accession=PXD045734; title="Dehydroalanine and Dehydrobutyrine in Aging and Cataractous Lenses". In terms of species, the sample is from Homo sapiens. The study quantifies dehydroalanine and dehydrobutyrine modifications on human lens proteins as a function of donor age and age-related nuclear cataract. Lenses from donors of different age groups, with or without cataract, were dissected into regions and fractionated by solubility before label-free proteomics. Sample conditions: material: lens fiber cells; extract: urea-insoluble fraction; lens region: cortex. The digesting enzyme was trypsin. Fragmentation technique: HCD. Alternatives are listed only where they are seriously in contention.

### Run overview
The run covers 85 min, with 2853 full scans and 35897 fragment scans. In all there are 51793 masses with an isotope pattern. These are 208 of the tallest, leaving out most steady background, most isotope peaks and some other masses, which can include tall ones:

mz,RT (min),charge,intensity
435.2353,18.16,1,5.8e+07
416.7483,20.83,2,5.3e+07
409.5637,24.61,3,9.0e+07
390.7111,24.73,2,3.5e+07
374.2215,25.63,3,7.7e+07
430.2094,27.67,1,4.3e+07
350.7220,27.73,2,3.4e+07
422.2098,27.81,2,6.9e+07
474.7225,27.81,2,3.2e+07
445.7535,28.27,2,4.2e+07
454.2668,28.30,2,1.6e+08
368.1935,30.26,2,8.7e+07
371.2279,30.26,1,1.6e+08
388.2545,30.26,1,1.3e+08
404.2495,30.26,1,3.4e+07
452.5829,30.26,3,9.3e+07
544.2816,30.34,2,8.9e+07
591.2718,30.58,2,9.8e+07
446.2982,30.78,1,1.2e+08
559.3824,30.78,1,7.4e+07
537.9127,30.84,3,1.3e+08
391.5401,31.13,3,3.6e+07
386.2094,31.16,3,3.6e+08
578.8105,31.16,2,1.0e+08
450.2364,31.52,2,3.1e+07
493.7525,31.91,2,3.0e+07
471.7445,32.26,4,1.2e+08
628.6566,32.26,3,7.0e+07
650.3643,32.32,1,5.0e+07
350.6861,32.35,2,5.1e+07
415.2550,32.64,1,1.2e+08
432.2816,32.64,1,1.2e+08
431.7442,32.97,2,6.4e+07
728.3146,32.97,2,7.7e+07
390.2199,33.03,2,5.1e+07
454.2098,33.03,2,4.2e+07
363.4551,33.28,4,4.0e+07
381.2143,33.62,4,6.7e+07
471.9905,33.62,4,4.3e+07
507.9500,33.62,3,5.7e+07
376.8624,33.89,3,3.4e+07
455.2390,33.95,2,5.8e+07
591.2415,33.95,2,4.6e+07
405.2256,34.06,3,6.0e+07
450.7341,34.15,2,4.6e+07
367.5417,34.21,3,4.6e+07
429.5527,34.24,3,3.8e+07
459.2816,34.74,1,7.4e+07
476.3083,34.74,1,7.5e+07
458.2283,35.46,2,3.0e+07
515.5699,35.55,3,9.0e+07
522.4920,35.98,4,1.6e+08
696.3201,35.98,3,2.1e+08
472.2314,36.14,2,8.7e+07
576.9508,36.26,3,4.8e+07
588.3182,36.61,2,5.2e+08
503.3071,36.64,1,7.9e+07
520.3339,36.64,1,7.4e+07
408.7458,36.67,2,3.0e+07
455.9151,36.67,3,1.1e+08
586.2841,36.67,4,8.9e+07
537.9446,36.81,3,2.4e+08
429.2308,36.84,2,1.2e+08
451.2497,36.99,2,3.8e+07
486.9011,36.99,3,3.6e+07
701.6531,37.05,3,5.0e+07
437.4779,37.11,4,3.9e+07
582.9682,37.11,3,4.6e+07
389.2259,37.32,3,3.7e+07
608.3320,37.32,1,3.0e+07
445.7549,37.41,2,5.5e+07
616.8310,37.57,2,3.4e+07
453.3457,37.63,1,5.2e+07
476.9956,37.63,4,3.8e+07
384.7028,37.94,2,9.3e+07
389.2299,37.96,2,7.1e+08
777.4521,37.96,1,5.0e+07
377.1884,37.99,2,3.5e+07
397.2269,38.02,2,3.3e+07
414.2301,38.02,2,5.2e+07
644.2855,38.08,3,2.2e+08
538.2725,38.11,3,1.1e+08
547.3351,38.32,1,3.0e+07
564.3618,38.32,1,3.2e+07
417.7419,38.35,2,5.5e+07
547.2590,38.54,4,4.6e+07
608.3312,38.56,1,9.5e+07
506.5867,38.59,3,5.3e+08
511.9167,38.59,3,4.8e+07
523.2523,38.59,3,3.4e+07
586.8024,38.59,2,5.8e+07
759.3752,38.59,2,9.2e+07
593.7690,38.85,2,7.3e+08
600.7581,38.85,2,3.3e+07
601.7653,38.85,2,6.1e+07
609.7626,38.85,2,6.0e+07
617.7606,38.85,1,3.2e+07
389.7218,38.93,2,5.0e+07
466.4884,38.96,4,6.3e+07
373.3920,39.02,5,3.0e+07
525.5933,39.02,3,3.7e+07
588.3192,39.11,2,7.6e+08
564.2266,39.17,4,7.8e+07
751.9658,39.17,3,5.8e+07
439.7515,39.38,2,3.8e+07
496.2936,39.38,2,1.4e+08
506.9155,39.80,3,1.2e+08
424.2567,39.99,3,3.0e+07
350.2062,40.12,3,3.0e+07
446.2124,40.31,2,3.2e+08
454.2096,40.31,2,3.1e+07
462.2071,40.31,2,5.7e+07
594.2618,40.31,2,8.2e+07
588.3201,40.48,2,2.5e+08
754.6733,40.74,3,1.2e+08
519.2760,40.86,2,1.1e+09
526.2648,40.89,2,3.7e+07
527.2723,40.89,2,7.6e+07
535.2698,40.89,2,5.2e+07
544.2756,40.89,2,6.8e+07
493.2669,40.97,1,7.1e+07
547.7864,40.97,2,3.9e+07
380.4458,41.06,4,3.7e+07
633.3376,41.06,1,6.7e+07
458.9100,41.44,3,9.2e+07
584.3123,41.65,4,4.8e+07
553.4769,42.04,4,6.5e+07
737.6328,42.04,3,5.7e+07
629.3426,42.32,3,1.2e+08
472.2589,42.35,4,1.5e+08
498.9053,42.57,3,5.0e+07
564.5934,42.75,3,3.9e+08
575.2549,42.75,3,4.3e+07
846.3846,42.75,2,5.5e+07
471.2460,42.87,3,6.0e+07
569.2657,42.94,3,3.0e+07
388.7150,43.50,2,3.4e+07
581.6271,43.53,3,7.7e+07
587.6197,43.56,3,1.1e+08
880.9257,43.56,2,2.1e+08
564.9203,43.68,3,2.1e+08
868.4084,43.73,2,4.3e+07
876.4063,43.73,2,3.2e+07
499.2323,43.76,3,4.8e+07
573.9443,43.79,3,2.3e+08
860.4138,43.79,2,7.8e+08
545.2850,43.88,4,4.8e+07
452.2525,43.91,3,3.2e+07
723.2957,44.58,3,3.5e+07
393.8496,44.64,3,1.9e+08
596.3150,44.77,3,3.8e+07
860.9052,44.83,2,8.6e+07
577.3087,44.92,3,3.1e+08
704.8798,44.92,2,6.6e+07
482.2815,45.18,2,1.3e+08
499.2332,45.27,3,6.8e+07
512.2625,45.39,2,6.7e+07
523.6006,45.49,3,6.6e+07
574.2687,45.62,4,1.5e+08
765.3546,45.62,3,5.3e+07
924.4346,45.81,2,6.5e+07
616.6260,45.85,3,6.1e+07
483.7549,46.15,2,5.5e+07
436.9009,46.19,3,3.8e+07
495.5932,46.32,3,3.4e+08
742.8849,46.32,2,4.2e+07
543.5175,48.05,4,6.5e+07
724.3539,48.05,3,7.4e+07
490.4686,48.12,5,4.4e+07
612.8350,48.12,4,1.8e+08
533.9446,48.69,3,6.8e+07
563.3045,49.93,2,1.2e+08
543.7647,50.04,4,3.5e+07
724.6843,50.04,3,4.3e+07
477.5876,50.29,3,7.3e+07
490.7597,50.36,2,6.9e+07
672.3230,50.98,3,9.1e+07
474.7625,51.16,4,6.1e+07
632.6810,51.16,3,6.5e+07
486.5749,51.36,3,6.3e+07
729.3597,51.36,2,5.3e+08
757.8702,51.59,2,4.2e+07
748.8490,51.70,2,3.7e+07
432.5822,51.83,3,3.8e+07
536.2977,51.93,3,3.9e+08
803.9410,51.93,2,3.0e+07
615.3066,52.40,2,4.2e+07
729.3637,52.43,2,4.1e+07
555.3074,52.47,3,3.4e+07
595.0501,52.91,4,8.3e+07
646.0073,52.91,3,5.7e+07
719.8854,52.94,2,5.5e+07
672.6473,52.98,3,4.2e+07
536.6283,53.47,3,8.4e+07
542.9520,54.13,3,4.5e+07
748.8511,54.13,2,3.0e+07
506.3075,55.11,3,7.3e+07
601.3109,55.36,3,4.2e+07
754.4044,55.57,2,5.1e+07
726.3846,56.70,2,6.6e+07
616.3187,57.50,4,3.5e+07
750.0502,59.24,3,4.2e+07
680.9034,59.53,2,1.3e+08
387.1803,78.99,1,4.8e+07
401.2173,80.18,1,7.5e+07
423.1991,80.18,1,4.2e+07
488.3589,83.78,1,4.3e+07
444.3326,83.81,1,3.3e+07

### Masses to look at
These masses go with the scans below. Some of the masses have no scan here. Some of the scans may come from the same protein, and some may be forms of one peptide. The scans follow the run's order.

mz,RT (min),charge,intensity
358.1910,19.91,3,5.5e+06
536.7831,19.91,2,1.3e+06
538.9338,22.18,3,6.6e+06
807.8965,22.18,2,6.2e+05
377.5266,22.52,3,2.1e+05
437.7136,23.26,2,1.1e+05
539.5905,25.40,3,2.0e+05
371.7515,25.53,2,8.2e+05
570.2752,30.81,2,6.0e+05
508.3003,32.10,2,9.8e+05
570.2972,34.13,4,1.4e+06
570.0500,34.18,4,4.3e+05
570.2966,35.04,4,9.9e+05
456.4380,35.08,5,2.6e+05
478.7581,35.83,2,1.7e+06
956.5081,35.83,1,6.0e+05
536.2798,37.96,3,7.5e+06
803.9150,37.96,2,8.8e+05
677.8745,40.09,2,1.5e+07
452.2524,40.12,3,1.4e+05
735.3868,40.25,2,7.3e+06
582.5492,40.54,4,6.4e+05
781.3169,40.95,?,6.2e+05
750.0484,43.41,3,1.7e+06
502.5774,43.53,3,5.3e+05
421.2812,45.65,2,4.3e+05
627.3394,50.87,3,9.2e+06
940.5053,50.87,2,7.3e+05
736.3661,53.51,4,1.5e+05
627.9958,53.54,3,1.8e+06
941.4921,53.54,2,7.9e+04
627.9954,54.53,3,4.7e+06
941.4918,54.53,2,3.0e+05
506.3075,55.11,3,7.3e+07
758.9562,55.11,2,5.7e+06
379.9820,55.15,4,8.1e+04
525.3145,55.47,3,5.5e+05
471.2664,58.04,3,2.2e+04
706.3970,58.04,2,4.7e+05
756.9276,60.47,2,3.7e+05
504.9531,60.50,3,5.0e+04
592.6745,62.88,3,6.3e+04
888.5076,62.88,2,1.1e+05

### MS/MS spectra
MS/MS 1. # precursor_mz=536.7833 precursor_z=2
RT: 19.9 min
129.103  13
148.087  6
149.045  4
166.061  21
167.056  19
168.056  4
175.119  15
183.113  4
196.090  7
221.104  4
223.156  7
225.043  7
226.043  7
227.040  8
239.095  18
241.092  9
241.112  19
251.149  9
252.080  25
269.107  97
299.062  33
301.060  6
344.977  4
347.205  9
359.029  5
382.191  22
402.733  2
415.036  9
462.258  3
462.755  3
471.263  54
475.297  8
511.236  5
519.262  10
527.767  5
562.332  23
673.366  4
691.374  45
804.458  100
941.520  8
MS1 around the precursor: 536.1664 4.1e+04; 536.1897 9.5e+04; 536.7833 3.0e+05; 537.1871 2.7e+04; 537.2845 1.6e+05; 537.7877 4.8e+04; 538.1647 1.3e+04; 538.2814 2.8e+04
Assignment: MHLESKATR, probability 99%
From: Phakinin (BFSP2, Q13515)
Ion assignments: 175.119 = y1 | 347.205 = y3 | 475.297 = y4 | 562.332 = y5 | 691.374 = y6 | 804.458 = y7 | 402.733 = y7++ | 941.520 = y8 | 471.263 = y8++ | 269.107 = b2 | 382.191 = b3 | 511.236 = b4 | 673.366 = y6-H2O | 462.258 = y8-H2O++ | 241.112 = a2 | 223.156 = int(HL-CO) | 251.149 = int(HL)

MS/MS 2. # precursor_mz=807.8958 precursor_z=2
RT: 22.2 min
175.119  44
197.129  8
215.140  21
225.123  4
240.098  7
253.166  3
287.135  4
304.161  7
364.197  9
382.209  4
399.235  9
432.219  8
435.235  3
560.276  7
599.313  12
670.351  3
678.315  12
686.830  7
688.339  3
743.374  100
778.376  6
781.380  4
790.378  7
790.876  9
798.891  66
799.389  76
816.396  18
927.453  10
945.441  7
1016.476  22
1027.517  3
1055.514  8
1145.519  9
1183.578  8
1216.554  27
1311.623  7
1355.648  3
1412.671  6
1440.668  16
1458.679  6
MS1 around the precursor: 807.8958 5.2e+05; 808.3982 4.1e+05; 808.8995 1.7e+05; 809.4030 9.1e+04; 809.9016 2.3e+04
Assignment: EIRAEAEQQQQER, probability 99%
From: Phakinin (BFSP2, Q13515)
Ion assignments: 175.119 = y1 | 304.161 = y2 | 432.219 = y3 | 560.276 = y4 | 688.339 = y5 | 816.396 = y6 | 945.441 = y7 | 1016.476 = y8 | 1145.519 = y9 | 1216.554 = y10 | 686.830 = y11++ | 743.374 = y12++ | 399.235 = b3 | 599.313 = b5 | 670.351 = b6 | 799.389 = b7 | 927.453 = b8 | 1055.514 = b9 | 1183.578 = b10 | 1311.623 = b11 | 1440.668 = b12 | 287.135 = y2-NH3 | 678.315 = y11-NH3++ | 225.123 = b2-H2O | 382.209 = b3-NH3 | 781.380 = b7-H2O | 215.140 = a2 | 1027.517 = a9 | 1412.671 = a12 | 798.891 = precursor-H2O++

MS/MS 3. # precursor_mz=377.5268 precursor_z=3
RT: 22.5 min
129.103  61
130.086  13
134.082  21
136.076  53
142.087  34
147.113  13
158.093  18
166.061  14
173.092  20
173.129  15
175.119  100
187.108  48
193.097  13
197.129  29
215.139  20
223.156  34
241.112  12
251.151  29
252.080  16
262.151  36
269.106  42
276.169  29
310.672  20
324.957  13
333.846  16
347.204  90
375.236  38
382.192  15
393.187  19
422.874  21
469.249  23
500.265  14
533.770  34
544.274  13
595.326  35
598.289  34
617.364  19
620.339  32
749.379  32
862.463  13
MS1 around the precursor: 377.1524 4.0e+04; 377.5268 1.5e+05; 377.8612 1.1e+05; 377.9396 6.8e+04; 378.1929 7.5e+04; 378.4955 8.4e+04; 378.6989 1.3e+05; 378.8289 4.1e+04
Against scan 1, the neutral mass is about 58.01 Da heavier. Shared peaks include that scan's b2, b3, y1 and y3. Shifted by that mass, divided by the ion's charge: that scan's y5 to 620.339, y6 to 749.379, y7 to 862.463, y8++ to 500.265.
Assignment: MHLESK(cm)ATR, probability 75%
From: Phakinin (BFSP2, Q13515), if the peptide is right
Ion assignments: 175.119 = y1 | 276.169 = y2 | 347.204 = y3 | 620.339 = y5 | 310.672 = y5++ | 749.379 = y6 | 862.463 = y7 | 500.265 = y8++ | 333.846 = y8+++ | 269.106 = b2 | 382.192 = b3 | 158.093 = y1-NH3 | 241.112 = a2

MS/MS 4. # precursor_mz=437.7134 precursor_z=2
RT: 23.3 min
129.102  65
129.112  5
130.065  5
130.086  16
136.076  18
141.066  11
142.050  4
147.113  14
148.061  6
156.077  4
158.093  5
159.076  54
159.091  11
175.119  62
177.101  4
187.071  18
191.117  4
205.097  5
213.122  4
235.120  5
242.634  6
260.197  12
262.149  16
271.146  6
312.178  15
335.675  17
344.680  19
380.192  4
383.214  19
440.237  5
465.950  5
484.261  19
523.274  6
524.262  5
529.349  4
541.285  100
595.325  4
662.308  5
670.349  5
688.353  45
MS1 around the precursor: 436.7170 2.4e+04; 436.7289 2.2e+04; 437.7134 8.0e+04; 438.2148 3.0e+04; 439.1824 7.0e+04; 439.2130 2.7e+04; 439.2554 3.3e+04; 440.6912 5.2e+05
Assignment: DAFGTAHR, probability 99%
From: Phosphoglycerate kinase 1 (PGK1, P00558) (or a close relative)
Ion assignments: 175.119 = y1 | 312.178 = y2 | 383.214 = y3 | 484.261 = y4 | 242.634 = y4++ | 541.285 = y5 | 271.146 = y5++ | 688.353 = y6 | 344.680 = y6++ | 187.071 = b2 | 158.093 = y1-NH3 | 523.274 = y5-H2O | 524.262 = y5-NH3 | 670.349 = y6-H2O | 335.675 = y6-H2O++ | 159.076 = a2 | 177.101 = int(FG-CO) | 205.097 = int(FG)

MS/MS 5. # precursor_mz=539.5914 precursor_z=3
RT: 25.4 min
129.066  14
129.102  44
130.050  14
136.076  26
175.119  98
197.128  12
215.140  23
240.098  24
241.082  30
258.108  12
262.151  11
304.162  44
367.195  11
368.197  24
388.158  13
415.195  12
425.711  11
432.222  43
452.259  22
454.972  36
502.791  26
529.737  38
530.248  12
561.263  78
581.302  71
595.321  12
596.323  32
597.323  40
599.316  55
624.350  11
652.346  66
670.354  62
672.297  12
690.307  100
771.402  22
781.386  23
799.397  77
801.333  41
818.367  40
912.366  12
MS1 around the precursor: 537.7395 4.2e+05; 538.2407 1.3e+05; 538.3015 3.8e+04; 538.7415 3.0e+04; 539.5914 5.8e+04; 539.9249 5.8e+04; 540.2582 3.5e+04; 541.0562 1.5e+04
Relative to scan 2, the neutral mass is about 1.98 Da heavier. Shared peaks include that scan's b5, b6, b7, y1, y2 and y3. Shifted by that mass: scan 2's y5 to 690.307, y6 to 818.367.
Assignment: EIRAEAEQQ(deam)Q(deam)QER, probability 95%
From: Phakinin (BFSP2, Q13515)
Ion assignments: 175.119 = y1 | 304.162 = y2 | 432.222 = y3 | 561.263 = y4 | 690.307 = y5 | 818.367 = y6 | 599.316 = b5 | 670.354 = b6 | 799.397 = b7 | 415.195 = y3-NH3 | 672.297 = y5-H2O | 801.333 = y6-NH3 | 452.259 = b4-H2O | 581.302 = b5-H2O | 652.346 = b6-H2O | 781.386 = b7-H2O | 215.140 = a2 | 771.402 = a7 | 240.098 = int(EQ-H2O) | 258.108 = int(EQ)

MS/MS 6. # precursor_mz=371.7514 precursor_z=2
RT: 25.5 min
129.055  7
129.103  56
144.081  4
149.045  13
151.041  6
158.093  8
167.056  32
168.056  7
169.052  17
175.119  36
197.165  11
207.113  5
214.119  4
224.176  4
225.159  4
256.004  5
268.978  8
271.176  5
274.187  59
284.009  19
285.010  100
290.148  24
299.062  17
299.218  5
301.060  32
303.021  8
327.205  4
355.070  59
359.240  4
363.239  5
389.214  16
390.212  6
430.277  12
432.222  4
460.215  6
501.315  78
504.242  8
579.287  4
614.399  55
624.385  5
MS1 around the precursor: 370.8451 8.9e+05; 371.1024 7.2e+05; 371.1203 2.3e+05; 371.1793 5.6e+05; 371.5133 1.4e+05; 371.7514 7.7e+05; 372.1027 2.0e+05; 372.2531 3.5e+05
Assignment: KLAAALR, probability 99%
From: Phakinin (BFSP2, Q13515)
Ion assignments: 175.119 = y1 | 359.240 = y3 | 430.277 = y4 | 501.315 = y5 | 614.399 = y6 | 158.093 = y1-NH3 | 271.176 = y2-NH3 | 224.176 = b2-H2O | 225.159 = b2-NH3 | 363.239 = precursor-NH3++ | 214.119 = int(AAA) | 327.205 = int(LAAA)

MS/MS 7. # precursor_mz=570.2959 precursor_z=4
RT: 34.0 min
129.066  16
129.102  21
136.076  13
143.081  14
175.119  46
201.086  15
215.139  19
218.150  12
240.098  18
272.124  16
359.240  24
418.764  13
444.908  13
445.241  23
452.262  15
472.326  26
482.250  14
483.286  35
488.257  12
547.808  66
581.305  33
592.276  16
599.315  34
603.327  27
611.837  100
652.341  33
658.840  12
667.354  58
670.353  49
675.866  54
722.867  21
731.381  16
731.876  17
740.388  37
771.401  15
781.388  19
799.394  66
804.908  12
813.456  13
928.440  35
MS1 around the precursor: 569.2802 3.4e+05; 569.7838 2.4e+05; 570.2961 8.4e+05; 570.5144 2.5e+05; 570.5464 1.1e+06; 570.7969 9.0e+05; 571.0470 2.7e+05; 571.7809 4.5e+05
Against scan 5, the neutral mass is about 661.40 Da heavier. The peaks in common include scan 5's b5, b6, b7 and y1.
Assignment: EIRAEAEQ(deam)QQQ(deam)ERAHLLAR, probability 95%
From: Phakinin (BFSP2, Q13515)
Ion assignments: 175.119 = y1 | 359.240 = y3 | 472.326 = y4 | 418.764 = y7++ | 483.286 = y8++ | 547.808 = y9++ | 611.837 = y10++ | 675.866 = y11++ | 740.388 = y12++ | 804.908 = y13++ | 599.315 = b5 | 670.353 = b6 | 799.394 = b7 | 928.440 = b8 | 603.327 = y10-NH3++ | 667.354 = y11-NH3++ | 731.381 = y12-H2O++ | 731.876 = y12-NH3++ | 452.262 = b4-H2O | 581.305 = b5-H2O | 652.341 = b6-H2O | 781.388 = b7-H2O | 215.139 = a2 | 771.401 = a7 | 201.086 = int(AE) | 272.124 = int(AEA)

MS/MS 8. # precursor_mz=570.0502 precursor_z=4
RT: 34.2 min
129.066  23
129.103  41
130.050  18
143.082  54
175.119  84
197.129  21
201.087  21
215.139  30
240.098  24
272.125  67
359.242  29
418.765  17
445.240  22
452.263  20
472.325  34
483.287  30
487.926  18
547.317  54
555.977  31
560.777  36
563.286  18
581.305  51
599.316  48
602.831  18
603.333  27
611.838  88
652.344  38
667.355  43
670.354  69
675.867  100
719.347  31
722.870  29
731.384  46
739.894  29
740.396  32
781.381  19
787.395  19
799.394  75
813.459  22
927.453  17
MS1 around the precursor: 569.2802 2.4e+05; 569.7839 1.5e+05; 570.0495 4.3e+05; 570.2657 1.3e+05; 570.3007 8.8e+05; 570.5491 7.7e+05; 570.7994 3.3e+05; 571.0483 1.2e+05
Compared with scan 7, this peptide measures about 0.98 Da lighter. The peaks in common include that scan's b7, y1, y3, y4, y7++, y8++, y10++ and y11++. Moved by the same mass, divided by the ion's charge: scan 7's b8 to 927.453, y9++ to 547.317, y12++ to 739.894.
Assignment: EIRAEAEQQQ(deam)QERAHLLAR, probability 95%
From: Phakinin (BFSP2, Q13515)
Ion assignments: 175.119 = y1 | 359.242 = y3 | 472.325 = y4 | 418.765 = y7++ | 483.287 = y8++ | 547.317 = y9++ | 611.838 = y10++ | 675.867 = y11++ | 739.894 = y12++ | 599.316 = b5 | 670.354 = b6 | 799.394 = b7 | 927.453 = b8 | 602.831 = y10-H2O++ | 667.355 = y11-NH3++ | 731.384 = y12-NH3++ | 452.263 = b4-H2O | 581.305 = b5-H2O | 652.344 = b6-H2O | 781.381 = b7-H2O | 215.139 = a2 | 201.087 = int(AE) | 272.125 = int(AEA) | 740.396 = y12++ 13C

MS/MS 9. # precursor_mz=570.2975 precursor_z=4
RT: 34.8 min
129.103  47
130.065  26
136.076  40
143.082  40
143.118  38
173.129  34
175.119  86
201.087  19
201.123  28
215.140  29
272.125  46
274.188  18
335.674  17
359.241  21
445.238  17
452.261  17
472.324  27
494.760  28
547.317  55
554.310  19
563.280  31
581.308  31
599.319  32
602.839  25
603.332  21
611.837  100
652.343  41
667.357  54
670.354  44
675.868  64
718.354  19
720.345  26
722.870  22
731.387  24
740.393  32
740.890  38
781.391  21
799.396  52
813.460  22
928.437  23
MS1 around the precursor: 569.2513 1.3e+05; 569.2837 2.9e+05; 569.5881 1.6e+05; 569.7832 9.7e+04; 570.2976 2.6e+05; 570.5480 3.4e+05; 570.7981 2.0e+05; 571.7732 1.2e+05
The same precursor as scan 7. A modification may sit on another residue here, which would move the fragments between the two sites. Shared peaks include scan 7's b7, b8, y1, y3, y4, y10++, y11++ and y12++.
Assignment: EIRAEAEQ(deam)QQ(deam)QERAHLLAR, probability 90% / EIRAEAEQQQ(deam)QERAHLLAR as its M+1 isotope, probability 5%
A deamidated peptide is hard to tell from a heavier isotope of the unmodified one.
From: Phakinin (BFSP2, Q13515)
Ion assignments (first sequence): 175.119 = y1 | 359.241 = y3 | 472.324 = y4 | 547.317 = y9++ | 611.837 = y10++ | 675.868 = y11++ | 740.393 = y12++ | 599.319 = b5 | 670.354 = b6 | 799.396 = b7 | 928.437 = b8 | 602.839 = y10-H2O++ | 667.357 = y11-NH3++ | 731.387 = y12-H2O++ | 452.261 = b4-H2O | 581.308 = b5-H2O | 652.343 = b6-H2O | 781.391 = b7-H2O | 215.140 = a2 | 201.087 = int(AE) | 272.125 = int(AEA) | 740.890 = y12++ 13C

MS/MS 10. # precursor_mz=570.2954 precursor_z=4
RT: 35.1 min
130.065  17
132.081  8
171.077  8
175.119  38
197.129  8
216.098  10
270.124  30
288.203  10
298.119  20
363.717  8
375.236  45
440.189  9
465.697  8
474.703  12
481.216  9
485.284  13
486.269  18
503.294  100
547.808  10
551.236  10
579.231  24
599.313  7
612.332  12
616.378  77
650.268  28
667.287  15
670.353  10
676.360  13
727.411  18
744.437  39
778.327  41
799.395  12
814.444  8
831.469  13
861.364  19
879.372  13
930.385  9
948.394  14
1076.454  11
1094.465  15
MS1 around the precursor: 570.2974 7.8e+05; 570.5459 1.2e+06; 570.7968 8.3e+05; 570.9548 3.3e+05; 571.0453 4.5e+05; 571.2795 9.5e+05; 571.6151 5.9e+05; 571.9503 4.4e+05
Same precursor as scan 7. A modification may sit on another residue here, which would move the fragments between the two sites. Shared peaks include scan 7's b5, b6, b7, y1 and y9++.
Assignment: EIRAEAEQQQ(deam)Q(deam)ERAHLLAR, probability 85%
From: Phakinin (BFSP2, Q13515)
Ion assignments: 175.119 = y1 | 547.808 = y9++ | 612.332 = y10++ | 676.360 = y11++ | 599.313 = b5 | 670.353 = b6 | 799.395 = b7

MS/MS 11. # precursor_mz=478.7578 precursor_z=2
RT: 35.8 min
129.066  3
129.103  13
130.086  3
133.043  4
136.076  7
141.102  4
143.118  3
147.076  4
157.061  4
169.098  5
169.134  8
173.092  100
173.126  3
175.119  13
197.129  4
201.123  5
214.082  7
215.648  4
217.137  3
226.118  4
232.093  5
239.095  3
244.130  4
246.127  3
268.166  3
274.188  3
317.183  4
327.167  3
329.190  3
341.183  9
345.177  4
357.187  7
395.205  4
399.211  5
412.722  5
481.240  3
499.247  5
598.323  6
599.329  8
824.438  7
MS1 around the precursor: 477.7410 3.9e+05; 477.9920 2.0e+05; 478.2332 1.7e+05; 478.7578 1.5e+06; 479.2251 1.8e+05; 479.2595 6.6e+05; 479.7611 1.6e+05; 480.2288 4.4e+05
Assignment: SSGLATVPAPG, probability 99%
From: Phakinin (BFSP2, Q13515)
Ion assignments: 173.092 = y2 | 244.130 = y3 | 341.183 = y4 | 232.093 = b3 | 345.177 = b4 | 226.118 = y3-H2O | 157.061 = b2-H2O | 214.082 = b3-H2O | 327.167 = b4-H2O | 499.247 = b6-H2O | 598.323 = b7-H2O | 147.076 = a2 | 317.183 = a4 | 141.102 = int(PA-CO) | 169.098 = int(PA) | 169.134 = int(VP-CO) | 197.129 = int(VP) | 201.123 = int(TV) | 268.166 = int(VPA)

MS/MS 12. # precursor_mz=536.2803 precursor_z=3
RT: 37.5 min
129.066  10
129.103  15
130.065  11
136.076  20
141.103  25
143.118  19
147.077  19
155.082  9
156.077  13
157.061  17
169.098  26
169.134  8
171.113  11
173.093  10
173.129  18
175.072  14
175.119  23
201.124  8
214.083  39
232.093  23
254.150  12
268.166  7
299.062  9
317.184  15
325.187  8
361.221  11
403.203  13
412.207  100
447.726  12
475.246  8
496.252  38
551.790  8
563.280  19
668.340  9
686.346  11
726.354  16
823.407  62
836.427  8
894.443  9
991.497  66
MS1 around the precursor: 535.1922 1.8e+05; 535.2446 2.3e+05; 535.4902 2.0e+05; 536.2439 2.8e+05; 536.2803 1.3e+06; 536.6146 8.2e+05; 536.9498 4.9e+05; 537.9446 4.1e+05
Relative to scan 11, this peptide measures about 650.32 Da heavier. Shared peaks include that scan's b3. Moved by the same mass: that scan's y2 to 823.407 (y7 here), y3 to 894.443 (y8 here), y4 to 991.497 (y9 here).
Assignment: SSGLATVPAPGLERDH, probability 90%
From: Phakinin (BFSP2, Q13515)
Ion assignments: 156.077 = y1 | 726.354 = y6 | 823.407 = y7 | 412.207 = y7++ | 894.443 = y8 | 447.726 = y8++ | 991.497 = y9 | 496.252 = y9++ | 175.072 = b2 | 232.093 = b3 | 403.203 = y7-H2O++ | 157.061 = b2-H2O | 214.083 = b3-H2O | 147.077 = a2 | 141.103 = int(PA-CO) | 143.118 = int(GL-CO) | 155.082 = int(PG) | 169.098 = int(PA) | 171.113 = int(GL) | 173.093 = int(AT) | 173.129 = int(TV-CO) | 201.124 = int(TV) | 268.166 = int(VPA) | 668.340 = int(PGLERD)

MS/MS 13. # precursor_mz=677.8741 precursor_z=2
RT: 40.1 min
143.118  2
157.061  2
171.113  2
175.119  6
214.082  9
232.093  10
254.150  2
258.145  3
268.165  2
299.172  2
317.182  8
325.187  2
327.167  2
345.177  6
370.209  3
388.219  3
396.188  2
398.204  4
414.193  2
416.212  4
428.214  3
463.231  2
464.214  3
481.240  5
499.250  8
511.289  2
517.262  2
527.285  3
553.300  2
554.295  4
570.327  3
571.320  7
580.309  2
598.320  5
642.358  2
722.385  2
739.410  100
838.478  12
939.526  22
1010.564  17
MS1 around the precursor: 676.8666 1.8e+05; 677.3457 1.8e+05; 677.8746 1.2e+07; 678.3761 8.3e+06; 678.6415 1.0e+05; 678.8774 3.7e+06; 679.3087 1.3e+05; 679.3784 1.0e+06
Compared with scan 12, the neutral mass is about 252.09 Da lighter. Recurring here: scan 12's b3. Moved by the same mass, divided by the ion's charge: scan 12's y7 to 571.320 (y5 here), y8 to 642.358 (y6 here), y9 to 739.410 (y7 here), y9++ to 370.209 (y7++ here).
Assignment: SSGLATVPAPGLER, probability 99%
From: Phakinin (BFSP2, Q13515)
Ion assignments: 175.119 = y1 | 571.320 = y5 | 642.358 = y6 | 739.410 = y7 | 370.209 = y7++ | 838.478 = y8 | 939.526 = y9 | 1010.564 = y10 | 232.093 = b3 | 345.177 = b4 | 416.212 = b5 | 517.262 = b6 | 554.295 = y5-NH3 | 722.385 = y7-NH3 | 157.061 = b2-H2O | 214.082 = b3-H2O | 327.167 = b4-H2O | 398.204 = b5-H2O | 499.250 = b6-H2O | 598.320 = b7-H2O | 317.182 = a4 | 388.219 = a5 | 143.118 = int(GL-CO) | 171.113 = int(GL) | 258.145 = int(SGL) | 268.165 = int(VPA)

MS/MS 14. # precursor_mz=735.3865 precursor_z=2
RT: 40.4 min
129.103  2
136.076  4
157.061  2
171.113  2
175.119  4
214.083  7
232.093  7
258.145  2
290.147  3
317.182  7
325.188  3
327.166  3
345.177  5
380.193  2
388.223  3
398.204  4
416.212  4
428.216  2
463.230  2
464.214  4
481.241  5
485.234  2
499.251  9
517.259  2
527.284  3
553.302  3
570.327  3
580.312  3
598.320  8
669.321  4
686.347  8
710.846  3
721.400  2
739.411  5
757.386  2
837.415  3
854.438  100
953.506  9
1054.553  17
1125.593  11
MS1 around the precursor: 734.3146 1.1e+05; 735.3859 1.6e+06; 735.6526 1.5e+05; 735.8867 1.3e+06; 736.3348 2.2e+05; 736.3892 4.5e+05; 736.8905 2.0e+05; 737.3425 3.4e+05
Compared with scan 13, this peptide measures about 115.02 Da heavier. Shared peaks include scan 13's b3, b4, b5 and b6. Moved by the same mass: that scan's y1 to 290.147 (y2 here), y5 to 686.347 (y6 here), y6 to 757.386 (y7 here), y7 to 854.438 (y8 here), y8 to 953.506 (y9 here).
Assignment: SSGLATVPAPGLERD, probability 99%
From: Phakinin (BFSP2, Q13515)
Ion assignments: 290.147 = y2 | 686.347 = y6 | 757.386 = y7 | 854.438 = y8 | 953.506 = y9 | 1054.553 = y10 | 1125.593 = y11 | 232.093 = b3 | 345.177 = b4 | 416.212 = b5 | 517.259 = b6 | 669.321 = y6-NH3 | 837.415 = y8-NH3 | 157.061 = b2-H2O | 214.083 = b3-H2O | 327.166 = b4-H2O | 398.204 = b5-H2O | 499.251 = b6-H2O | 598.320 = b7-H2O | 317.182 = a4 | 171.113 = int(GL) | 258.145 = int(SGL)

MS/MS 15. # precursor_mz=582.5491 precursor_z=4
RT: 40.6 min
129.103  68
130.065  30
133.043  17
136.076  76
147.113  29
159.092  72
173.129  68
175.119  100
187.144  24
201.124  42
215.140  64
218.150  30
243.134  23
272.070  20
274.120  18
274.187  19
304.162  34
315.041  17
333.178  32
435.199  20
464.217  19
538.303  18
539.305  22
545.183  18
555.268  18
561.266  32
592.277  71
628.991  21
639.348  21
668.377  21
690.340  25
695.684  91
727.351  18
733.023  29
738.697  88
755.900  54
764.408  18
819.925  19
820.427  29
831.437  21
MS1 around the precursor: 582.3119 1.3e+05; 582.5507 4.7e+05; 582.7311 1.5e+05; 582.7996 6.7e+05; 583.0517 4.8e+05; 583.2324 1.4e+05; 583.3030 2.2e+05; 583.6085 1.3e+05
Relative to scan 5, this peptide measures about 710.41 Da heavier. Shared peaks include that scan's y1, y2 and y4.
Assignment: LEAELREIRAEAEQQQQ(deam)ER, probability 55% / LEAELREIRAEAEQQQ(deam)QER, probability 25%
Positional isomers that this scan does not fully resolve.
From: Phakinin (BFSP2, Q13515), if the peptide is right
Ion assignments (first sequence): 175.119 = y1 | 304.162 = y2 | 561.266 = y4 | 628.991 = y15+++ | 695.684 = y17+++ | 738.697 = y18+++ | 243.134 = b2 | 755.900 = b13++ | 819.925 = b14++ | 215.140 = a2 | 820.427 = b14++ 13C

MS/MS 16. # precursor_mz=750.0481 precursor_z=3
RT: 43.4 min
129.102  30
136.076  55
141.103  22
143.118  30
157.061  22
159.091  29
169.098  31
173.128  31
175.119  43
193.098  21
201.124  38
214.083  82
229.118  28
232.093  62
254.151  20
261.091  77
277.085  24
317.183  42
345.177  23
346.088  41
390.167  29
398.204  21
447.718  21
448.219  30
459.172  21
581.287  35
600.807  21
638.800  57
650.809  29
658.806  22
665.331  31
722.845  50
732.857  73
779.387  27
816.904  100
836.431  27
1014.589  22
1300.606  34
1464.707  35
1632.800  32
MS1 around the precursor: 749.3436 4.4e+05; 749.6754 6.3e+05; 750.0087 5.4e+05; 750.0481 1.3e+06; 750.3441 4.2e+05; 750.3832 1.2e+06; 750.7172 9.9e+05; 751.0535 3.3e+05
Relative to scan 12, the neutral mass is about 641.30 Da heavier. Recurring here: scan 12's b3. Shifted by that mass, divided by the ion's charge: that scan's y7 to 1464.707 (y14 here), y7++ to 732.857 (y14++ here), y9 to 1632.800 (y16 here), y9++ to 816.904 (y16++ here).
Assignment: SSGLATVPAPGLERDHGAVEDLG, probability 60%
From: Phakinin (BFSP2, Q13515), if the peptide is right
Ion assignments: 1464.707 = y14 | 732.857 = y14++ | 1632.800 = y16 | 816.904 = y16++ | 232.093 = b3 | 345.177 = b4 | 157.061 = b2-H2O | 214.083 = b3-H2O | 398.204 = b5-H2O | 317.183 = a4

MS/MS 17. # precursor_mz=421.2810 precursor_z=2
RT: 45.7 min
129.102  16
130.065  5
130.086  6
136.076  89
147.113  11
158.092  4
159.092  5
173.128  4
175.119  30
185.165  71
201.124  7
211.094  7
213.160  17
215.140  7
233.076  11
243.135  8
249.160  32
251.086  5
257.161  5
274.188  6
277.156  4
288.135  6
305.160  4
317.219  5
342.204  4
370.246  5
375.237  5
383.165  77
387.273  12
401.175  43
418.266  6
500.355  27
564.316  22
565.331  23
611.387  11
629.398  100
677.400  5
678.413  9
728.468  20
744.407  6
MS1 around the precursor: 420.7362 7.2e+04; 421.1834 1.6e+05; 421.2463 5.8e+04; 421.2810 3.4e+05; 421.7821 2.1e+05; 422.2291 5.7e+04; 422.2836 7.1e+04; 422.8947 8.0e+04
Assignment: LVQ(deam)LLVR, probability 75% / LVELVLR, probability 20%
The fragments do not clearly separate these candidates.
From: Catenin beta-1 (CTNNB1, P35222) (or a close relative), if the peptide is right
Ion assignments (first sequence): 175.119 = y1 | 274.188 = y2 | 387.273 = y3 | 500.355 = y4 | 629.398 = y5 | 728.468 = y6 | 213.160 = b2 | 342.204 = b3 | 158.092 = y1-NH3 | 257.161 = y2-NH3 | 370.246 = y3-NH3 | 185.165 = a2 | 215.140 = int(Q(deam)L-CO) | 243.135 = int(Q(deam)L)

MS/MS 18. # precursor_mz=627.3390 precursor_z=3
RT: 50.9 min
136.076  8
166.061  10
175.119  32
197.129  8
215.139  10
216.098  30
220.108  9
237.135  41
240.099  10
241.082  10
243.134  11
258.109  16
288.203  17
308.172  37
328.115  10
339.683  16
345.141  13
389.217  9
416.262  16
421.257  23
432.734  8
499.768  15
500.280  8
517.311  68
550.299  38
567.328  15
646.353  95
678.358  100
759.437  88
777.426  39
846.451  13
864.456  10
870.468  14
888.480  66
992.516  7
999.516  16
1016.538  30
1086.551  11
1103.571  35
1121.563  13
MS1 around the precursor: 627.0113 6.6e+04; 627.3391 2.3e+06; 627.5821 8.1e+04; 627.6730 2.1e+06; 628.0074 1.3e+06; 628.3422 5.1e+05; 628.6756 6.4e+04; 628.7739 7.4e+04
Assignment: VHALEQVSQELETQLR, probability 99%
From: Phakinin (BFSP2, Q13515)
Ion assignments: 175.119 = y1 | 288.203 = y2 | 416.262 = y3 | 517.311 = y4 | 646.353 = y5 | 759.437 = y6 | 888.480 = y7 | 1016.538 = y8 | 1103.571 = y9 | 237.135 = b2 | 308.172 = b3 | 421.257 = b4 | 550.299 = b5 | 678.358 = b6 | 339.683 = b6++ | 777.426 = b7 | 389.217 = b7++ | 864.456 = b8 | 432.734 = b8++ | 992.516 = b9 | 1121.563 = b10 | 500.280 = y4-NH3 | 870.468 = y7-H2O | 999.516 = y8-NH3 | 499.768 = y8-H2O++ | 1086.551 = y9-NH3 | 846.451 = b8-H2O | 215.139 = int(LE-CO) | 216.098 = int(SQ) | 240.099 = int(EQ-H2O) | 243.134 = int(LE) | 258.109 = int(EQ) | 345.141 = int(SQE)

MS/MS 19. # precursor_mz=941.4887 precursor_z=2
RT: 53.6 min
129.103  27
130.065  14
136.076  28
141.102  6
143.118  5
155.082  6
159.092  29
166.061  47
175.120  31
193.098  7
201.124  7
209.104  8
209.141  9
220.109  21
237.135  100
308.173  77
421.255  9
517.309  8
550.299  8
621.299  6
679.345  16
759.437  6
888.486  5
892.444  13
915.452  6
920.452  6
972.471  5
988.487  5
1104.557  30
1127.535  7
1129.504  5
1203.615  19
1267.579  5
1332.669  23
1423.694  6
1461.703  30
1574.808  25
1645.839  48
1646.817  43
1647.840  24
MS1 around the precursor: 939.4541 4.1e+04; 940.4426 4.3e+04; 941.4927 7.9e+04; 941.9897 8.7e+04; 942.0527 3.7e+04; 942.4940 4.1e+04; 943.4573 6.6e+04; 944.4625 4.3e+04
Against scan 18, the neutral mass is about 1.97 Da heavier. The peaks in common include that scan's b2, b3, b4, b5, y1, y4, y6 and y7.
Assignment: VHALEQ(deam)VSQ(deam)ELETQLR, probability 99%
From: Phakinin (BFSP2, Q13515)
Ion assignments: 175.120 = y1 | 517.309 = y4 | 759.437 = y6 | 888.486 = y7 | 1104.557 = y9 | 1203.615 = y10 | 1332.669 = y11 | 1461.703 = y12 | 1574.808 = y13 | 1645.839 = y14 | 237.135 = b2 | 308.173 = b3 | 421.255 = b4 | 550.299 = b5 | 679.345 = b6 | 209.141 = a2 | 209.104 = int(HA)

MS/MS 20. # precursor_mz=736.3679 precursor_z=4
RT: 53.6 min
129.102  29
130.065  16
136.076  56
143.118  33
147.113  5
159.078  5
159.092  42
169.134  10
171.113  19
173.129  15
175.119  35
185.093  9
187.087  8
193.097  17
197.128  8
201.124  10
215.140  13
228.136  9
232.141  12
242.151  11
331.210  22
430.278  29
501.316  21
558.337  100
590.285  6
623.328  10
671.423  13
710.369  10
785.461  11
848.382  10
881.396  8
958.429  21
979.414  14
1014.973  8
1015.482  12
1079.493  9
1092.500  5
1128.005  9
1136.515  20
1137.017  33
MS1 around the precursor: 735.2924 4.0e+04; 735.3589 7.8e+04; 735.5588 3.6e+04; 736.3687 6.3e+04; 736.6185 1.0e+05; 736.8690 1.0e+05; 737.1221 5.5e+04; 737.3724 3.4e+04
Assignment: GLEN(deam)TLHDAKHWHDMELQNLGAVVGR as its M+1 isotope, probability 65% / GLEN(deam)TLHDAKHWHDMELQ(deam)NLGAVVGR, probability 20%
A deamidated peptide is hard to tell from a heavier isotope of the unmodified one.
From: Phakinin (BFSP2, Q13515)
Ion assignments (first sequence): 175.119 = y1 | 232.141 = y2 | 331.210 = y3 | 430.278 = y4 | 501.316 = y5 | 558.337 = y6 | 671.423 = y7 | 785.461 = y8 | 171.113 = b2 | 881.396 = b8 | 958.429 = b16++ | 1014.973 = b17++ | 143.118 = a2 | 197.128 = int(TL-H2O) | 215.140 = int(TL) | 228.136 = int(NL) | 242.151 = int(LQ) | 159.092 = imm(W) | 1015.482 = b17++ 13C

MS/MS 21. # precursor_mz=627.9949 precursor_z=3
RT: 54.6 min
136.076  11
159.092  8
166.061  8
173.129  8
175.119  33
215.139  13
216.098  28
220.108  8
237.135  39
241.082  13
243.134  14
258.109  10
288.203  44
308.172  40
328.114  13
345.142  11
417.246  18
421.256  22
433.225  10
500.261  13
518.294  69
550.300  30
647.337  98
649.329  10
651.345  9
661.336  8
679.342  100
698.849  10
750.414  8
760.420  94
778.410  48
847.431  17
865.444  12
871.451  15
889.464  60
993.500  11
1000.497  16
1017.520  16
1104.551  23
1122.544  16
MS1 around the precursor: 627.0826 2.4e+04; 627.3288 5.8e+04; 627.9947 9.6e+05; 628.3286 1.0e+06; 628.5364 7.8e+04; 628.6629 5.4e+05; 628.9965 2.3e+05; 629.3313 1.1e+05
Same neutral mass as scan 19, at another charge. A modification may sit on another residue here, which would move the fragments between the two sites. Shared peaks include that scan's b2, b3, b4, b5, b6, y1 and y9.
Assignment: VHALEQ(deam)VSQELETQ(deam)LR, probability 99%
From: Phakinin (BFSP2, Q13515)
Ion assignments: 175.119 = y1 | 288.203 = y2 | 417.246 = y3 | 518.294 = y4 | 647.337 = y5 | 760.420 = y6 | 889.464 = y7 | 1017.520 = y8 | 1104.551 = y9 | 237.135 = b2 | 308.172 = b3 | 421.256 = b4 | 550.300 = b5 | 679.342 = b6 | 778.410 = b7 | 865.444 = b8 | 433.225 = b8++ | 993.500 = b9 | 1122.544 = b10 | 871.451 = y7-H2O | 1000.497 = y8-NH3 | 500.261 = y8-H2O++ | 661.336 = b6-H2O | 847.431 = b8-H2O | 651.345 = a6 | 750.414 = a7 | 215.139 = int(LE-CO) | 216.098 = int(SQ) | 243.134 = int(LE) | 258.109 = int(QE) | 345.142 = int(SQE)

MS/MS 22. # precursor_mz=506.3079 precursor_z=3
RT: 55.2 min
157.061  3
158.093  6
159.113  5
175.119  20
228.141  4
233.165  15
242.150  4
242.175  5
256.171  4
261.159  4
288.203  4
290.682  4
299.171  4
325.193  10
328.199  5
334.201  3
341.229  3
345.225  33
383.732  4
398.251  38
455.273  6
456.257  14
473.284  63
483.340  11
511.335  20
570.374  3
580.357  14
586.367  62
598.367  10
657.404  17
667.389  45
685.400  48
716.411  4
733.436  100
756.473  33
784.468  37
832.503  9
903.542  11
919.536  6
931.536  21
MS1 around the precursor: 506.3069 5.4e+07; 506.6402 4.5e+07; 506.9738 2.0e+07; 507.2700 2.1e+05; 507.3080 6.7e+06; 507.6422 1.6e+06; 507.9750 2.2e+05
Assignment: RALGISSVFLQGLR, probability 99%
From: Phakinin (BFSP2, Q13515)
Ion assignments: 175.119 = y1 | 288.203 = y2 | 345.225 = y3 | 473.284 = y4 | 586.367 = y5 | 733.436 = y6 | 832.503 = y7 | 919.536 = y8 | 341.229 = b3 | 398.251 = b4 | 511.335 = b5 | 256.171 = b5++ | 598.367 = b6 | 685.400 = b7 | 784.468 = b8 | 931.536 = b9 | 158.093 = y1-NH3 | 328.199 = y3-NH3 | 455.273 = y4-H2O | 456.257 = y4-NH3 | 716.411 = y6-NH3 | 580.357 = b6-H2O | 290.682 = b6-H2O++ | 667.389 = b7-H2O | 334.201 = b7-H2O++ | 383.732 = b8-H2O++ | 483.340 = a5 | 570.374 = a6 | 657.404 = a7 | 756.473 = a8 | 903.542 = a9 | 233.165 = int(FL-CO) | 242.150 = int(LQ) | 261.159 = int(FL) | 299.171 = int(LQG)

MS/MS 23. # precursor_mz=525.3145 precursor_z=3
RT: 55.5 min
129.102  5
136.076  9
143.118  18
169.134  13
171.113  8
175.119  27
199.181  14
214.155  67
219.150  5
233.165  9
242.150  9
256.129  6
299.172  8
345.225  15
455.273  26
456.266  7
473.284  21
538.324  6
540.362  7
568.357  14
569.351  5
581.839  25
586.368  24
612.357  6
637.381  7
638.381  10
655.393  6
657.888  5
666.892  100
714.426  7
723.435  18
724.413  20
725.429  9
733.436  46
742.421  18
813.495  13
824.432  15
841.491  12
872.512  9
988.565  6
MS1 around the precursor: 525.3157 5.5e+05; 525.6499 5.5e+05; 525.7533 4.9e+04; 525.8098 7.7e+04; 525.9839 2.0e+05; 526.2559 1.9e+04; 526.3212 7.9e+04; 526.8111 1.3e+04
Compared with scan 22, this peptide measures about 57.02 Da heavier. Shared peaks include that scan's y1, y3, y4, y5 and y6. Shifted by that mass: that scan's b4 to 455.273, b5 to 568.357, b6 to 655.393, b7 to 742.421, b8 to 841.491.
Assignment: (cam)-RALGISSVFLQGLR, probability 60%
From: Phakinin (BFSP2, Q13515), if the peptide is right
Ion assignments: 175.119 = y1 | 345.225 = y3 | 473.284 = y4 | 586.368 = y5 | 733.436 = y6 | 455.273 = b4 | 568.357 = b5 | 655.393 = b6 | 742.421 = b7 | 841.491 = b8 | 988.565 = b9 | 637.381 = b6-H2O | 724.413 = b7-H2O | 540.362 = a5 | 714.426 = a7 | 813.495 = a8 | 242.150 = int(ALG) | 299.172 = int(LQG)

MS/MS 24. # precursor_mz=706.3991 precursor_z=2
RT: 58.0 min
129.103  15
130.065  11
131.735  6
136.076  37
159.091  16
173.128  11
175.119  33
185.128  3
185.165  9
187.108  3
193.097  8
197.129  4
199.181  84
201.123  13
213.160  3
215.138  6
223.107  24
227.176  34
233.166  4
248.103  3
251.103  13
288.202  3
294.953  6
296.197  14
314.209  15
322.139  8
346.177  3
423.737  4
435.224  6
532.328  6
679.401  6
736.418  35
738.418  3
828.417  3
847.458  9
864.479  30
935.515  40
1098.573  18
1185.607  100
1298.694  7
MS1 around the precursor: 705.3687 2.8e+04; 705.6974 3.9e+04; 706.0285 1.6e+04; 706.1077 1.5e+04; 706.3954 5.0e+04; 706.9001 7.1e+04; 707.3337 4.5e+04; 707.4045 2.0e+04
Assignment: IISYAQGFMLLR, probability 99%
From: 6-phosphogluconate dehydrogenase, decarboxylating (PGD, P52209)
Ion assignments: 175.119 = y1 | 288.202 = y2 | 532.328 = y4 | 679.401 = y5 | 736.418 = y6 | 864.479 = y7 | 935.515 = y8 | 1098.573 = y9 | 1185.607 = y10 | 1298.694 = y11 | 227.176 = b2 | 314.209 = b3 | 847.458 = y7-NH3 | 296.197 = b3-H2O | 199.181 = a2 | 173.128 = int(IS-CO) | 201.123 = int(IS) | 223.107 = int(SY-CO) | 251.103 = int(SY) | 322.139 = int(SYA) | 435.224 = int(ISYA) | 136.076 = imm(Y)

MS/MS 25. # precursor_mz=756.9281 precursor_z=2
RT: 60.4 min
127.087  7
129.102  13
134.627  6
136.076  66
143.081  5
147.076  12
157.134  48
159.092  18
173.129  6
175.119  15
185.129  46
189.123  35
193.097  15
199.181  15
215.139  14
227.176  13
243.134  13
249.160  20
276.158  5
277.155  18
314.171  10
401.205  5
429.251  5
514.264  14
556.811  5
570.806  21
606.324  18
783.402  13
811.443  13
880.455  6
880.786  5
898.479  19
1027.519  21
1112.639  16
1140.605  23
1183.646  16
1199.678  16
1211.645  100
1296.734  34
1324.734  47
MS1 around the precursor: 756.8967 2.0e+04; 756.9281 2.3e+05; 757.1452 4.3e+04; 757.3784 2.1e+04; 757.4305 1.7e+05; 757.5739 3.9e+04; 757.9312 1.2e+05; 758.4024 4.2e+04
Assignment: ALESPERPFLAILG, probability 99%
From: Phosphoglycerate kinase 1 (PGK1, P00558)
Ion assignments: 189.123 = y2 | 1112.639 = y10 | 1199.678 = y11 | 185.129 = b2 | 314.171 = b3 | 401.205 = b4 | 783.402 = b7 | 880.455 = b8 | 1027.519 = b9 | 514.264 = b9++ | 1140.605 = b10 | 570.806 = b10++ | 1211.645 = b11 | 606.324 = b11++ | 1324.734 = b12 | 157.134 = a2 | 1183.646 = a11 | 1296.734 = a12 | 199.181 = int(IL-CO) | 215.139 = int(LE-CO) | 227.176 = int(IL) | 243.134 = int(LE) | 429.251 = int(PFLA)

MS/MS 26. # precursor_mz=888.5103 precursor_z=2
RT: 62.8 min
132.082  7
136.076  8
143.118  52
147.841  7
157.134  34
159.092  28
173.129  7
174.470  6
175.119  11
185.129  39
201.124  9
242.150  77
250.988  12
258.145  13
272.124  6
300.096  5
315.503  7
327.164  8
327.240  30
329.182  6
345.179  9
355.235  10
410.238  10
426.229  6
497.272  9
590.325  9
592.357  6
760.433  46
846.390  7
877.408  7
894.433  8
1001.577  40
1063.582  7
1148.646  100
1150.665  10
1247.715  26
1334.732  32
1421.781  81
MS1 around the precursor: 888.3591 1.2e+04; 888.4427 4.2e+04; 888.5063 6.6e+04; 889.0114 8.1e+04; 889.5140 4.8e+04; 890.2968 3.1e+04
Assignment: ALGISSVFLQGLRSSGLA, probability 99%
From: Phakinin (BFSP2, Q13515)
Ion assignments: 590.325 = y6 | 760.433 = y8 | 1001.577 = y10 | 1148.646 = y11 | 1247.715 = y12 | 1334.732 = y13 | 1421.781 = y14 | 185.129 = b2 | 242.150 = b3 | 355.235 = b4 | 329.182 = y4-H2O | 157.134 = a2 | 327.240 = a4 | 173.129 = int(IS-CO) | 201.124 = int(IS) | 258.145 = int(GIS) | 345.179 = int(GISS)

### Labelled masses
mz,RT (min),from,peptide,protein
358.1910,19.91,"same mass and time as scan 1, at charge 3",MHLESKATR,BFSP2
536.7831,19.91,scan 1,MHLESKATR,BFSP2
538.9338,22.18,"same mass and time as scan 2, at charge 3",EIRAEAEQQQQER,BFSP2
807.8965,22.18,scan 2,EIRAEAEQQQQER,BFSP2
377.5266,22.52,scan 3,MHLESK(cm)ATR (uncertain),"BFSP2, if the peptide is right"
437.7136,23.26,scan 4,DAFGTAHR,PGK1 (or a close relative)
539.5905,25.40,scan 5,EIRAEAEQQ(deam)Q(deam)QER,BFSP2
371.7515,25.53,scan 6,KLAAALR,BFSP2
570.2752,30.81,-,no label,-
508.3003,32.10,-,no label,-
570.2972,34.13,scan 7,EIRAEAEQ(deam)QQQ(deam)ERAHLLAR,BFSP2
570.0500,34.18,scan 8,EIRAEAEQQQ(deam)QERAHLLAR,BFSP2
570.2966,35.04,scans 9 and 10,EIRAEAEQ(deam)QQ(deam)QERAHLLAR,BFSP2
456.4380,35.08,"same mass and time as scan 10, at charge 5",EIRAEAEQQQ(deam)Q(deam)ERAHLLAR,BFSP2
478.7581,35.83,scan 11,SSGLATVPAPG,BFSP2
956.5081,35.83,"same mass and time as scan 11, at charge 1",SSGLATVPAPG,BFSP2
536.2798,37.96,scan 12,SSGLATVPAPGLERDH,BFSP2
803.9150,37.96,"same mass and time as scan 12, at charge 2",SSGLATVPAPGLERDH,BFSP2
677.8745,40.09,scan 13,SSGLATVPAPGLER,BFSP2
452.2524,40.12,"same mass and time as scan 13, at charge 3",SSGLATVPAPGLER,BFSP2
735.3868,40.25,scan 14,SSGLATVPAPGLERD,BFSP2
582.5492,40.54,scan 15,LEAELREIRAEAEQQQQ(deam)ER (uncertain),"BFSP2, if the peptide is right"
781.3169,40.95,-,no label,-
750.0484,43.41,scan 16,SSGLATVPAPGLERDHGAVEDLG (uncertain),"BFSP2, if the peptide is right"
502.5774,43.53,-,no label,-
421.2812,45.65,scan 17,LVQ(deam)LLVR (uncertain),"CTNNB1 (or a close relative), if the peptide is right"
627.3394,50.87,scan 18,VHALEQVSQELETQLR,BFSP2
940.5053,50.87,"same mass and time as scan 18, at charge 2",VHALEQVSQELETQLR,BFSP2
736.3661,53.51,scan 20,GLEN(deam)TLHDAKHWHDMELQNLGAVVGR as its M+1 isotope (uncertain),BFSP2
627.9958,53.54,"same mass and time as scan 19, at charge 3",VHALEQ(deam)VSQ(deam)ELETQLR,BFSP2
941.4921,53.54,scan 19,VHALEQ(deam)VSQ(deam)ELETQLR,BFSP2
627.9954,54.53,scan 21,VHALEQ(deam)VSQELETQ(deam)LR,BFSP2
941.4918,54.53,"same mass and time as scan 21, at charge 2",VHALEQ(deam)VSQELETQ(deam)LR,BFSP2
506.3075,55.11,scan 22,RALGISSVFLQGLR,BFSP2
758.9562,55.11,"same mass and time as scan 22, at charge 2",RALGISSVFLQGLR,BFSP2
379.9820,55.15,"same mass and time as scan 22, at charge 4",RALGISSVFLQGLR,BFSP2
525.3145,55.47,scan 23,(cam)-RALGISSVFLQGLR (uncertain),"BFSP2, if the peptide is right"
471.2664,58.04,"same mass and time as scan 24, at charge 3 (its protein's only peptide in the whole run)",IISYAQGFMLLR,PGD (rests on one peptide)
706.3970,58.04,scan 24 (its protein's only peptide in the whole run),IISYAQGFMLLR,PGD (rests on one peptide)
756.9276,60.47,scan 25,ALESPERPFLAILG,PGK1
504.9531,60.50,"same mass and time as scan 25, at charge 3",ALESPERPFLAILG,PGK1
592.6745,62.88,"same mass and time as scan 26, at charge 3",ALGISSVFLQGLRSSGLA,BFSP2
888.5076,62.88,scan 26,ALGISSVFLQGLRSSGLA,BFSP2

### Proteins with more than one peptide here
- Scans 1, 2, 5, 6, 7, 8, 9, 10, 11, 12, 13, 14, 18, 19, 20, 21, 22 and 26: 12 peptides of Phakinin (BFSP2, Q13515). These scans cover residues 76-105, 122-146, 312-318, 344-369 and 376-394 of its 415 residues. Scans 3, 15, 16 and 23 may belong here too.
- Scans 4 and 25: 2 peptides of Phosphoglycerate kinase 1 (PGK1, P00558). These scans cover residues 164-171 and 200-213 of its 417 residues. 1 of the peptides could also come from a close relative.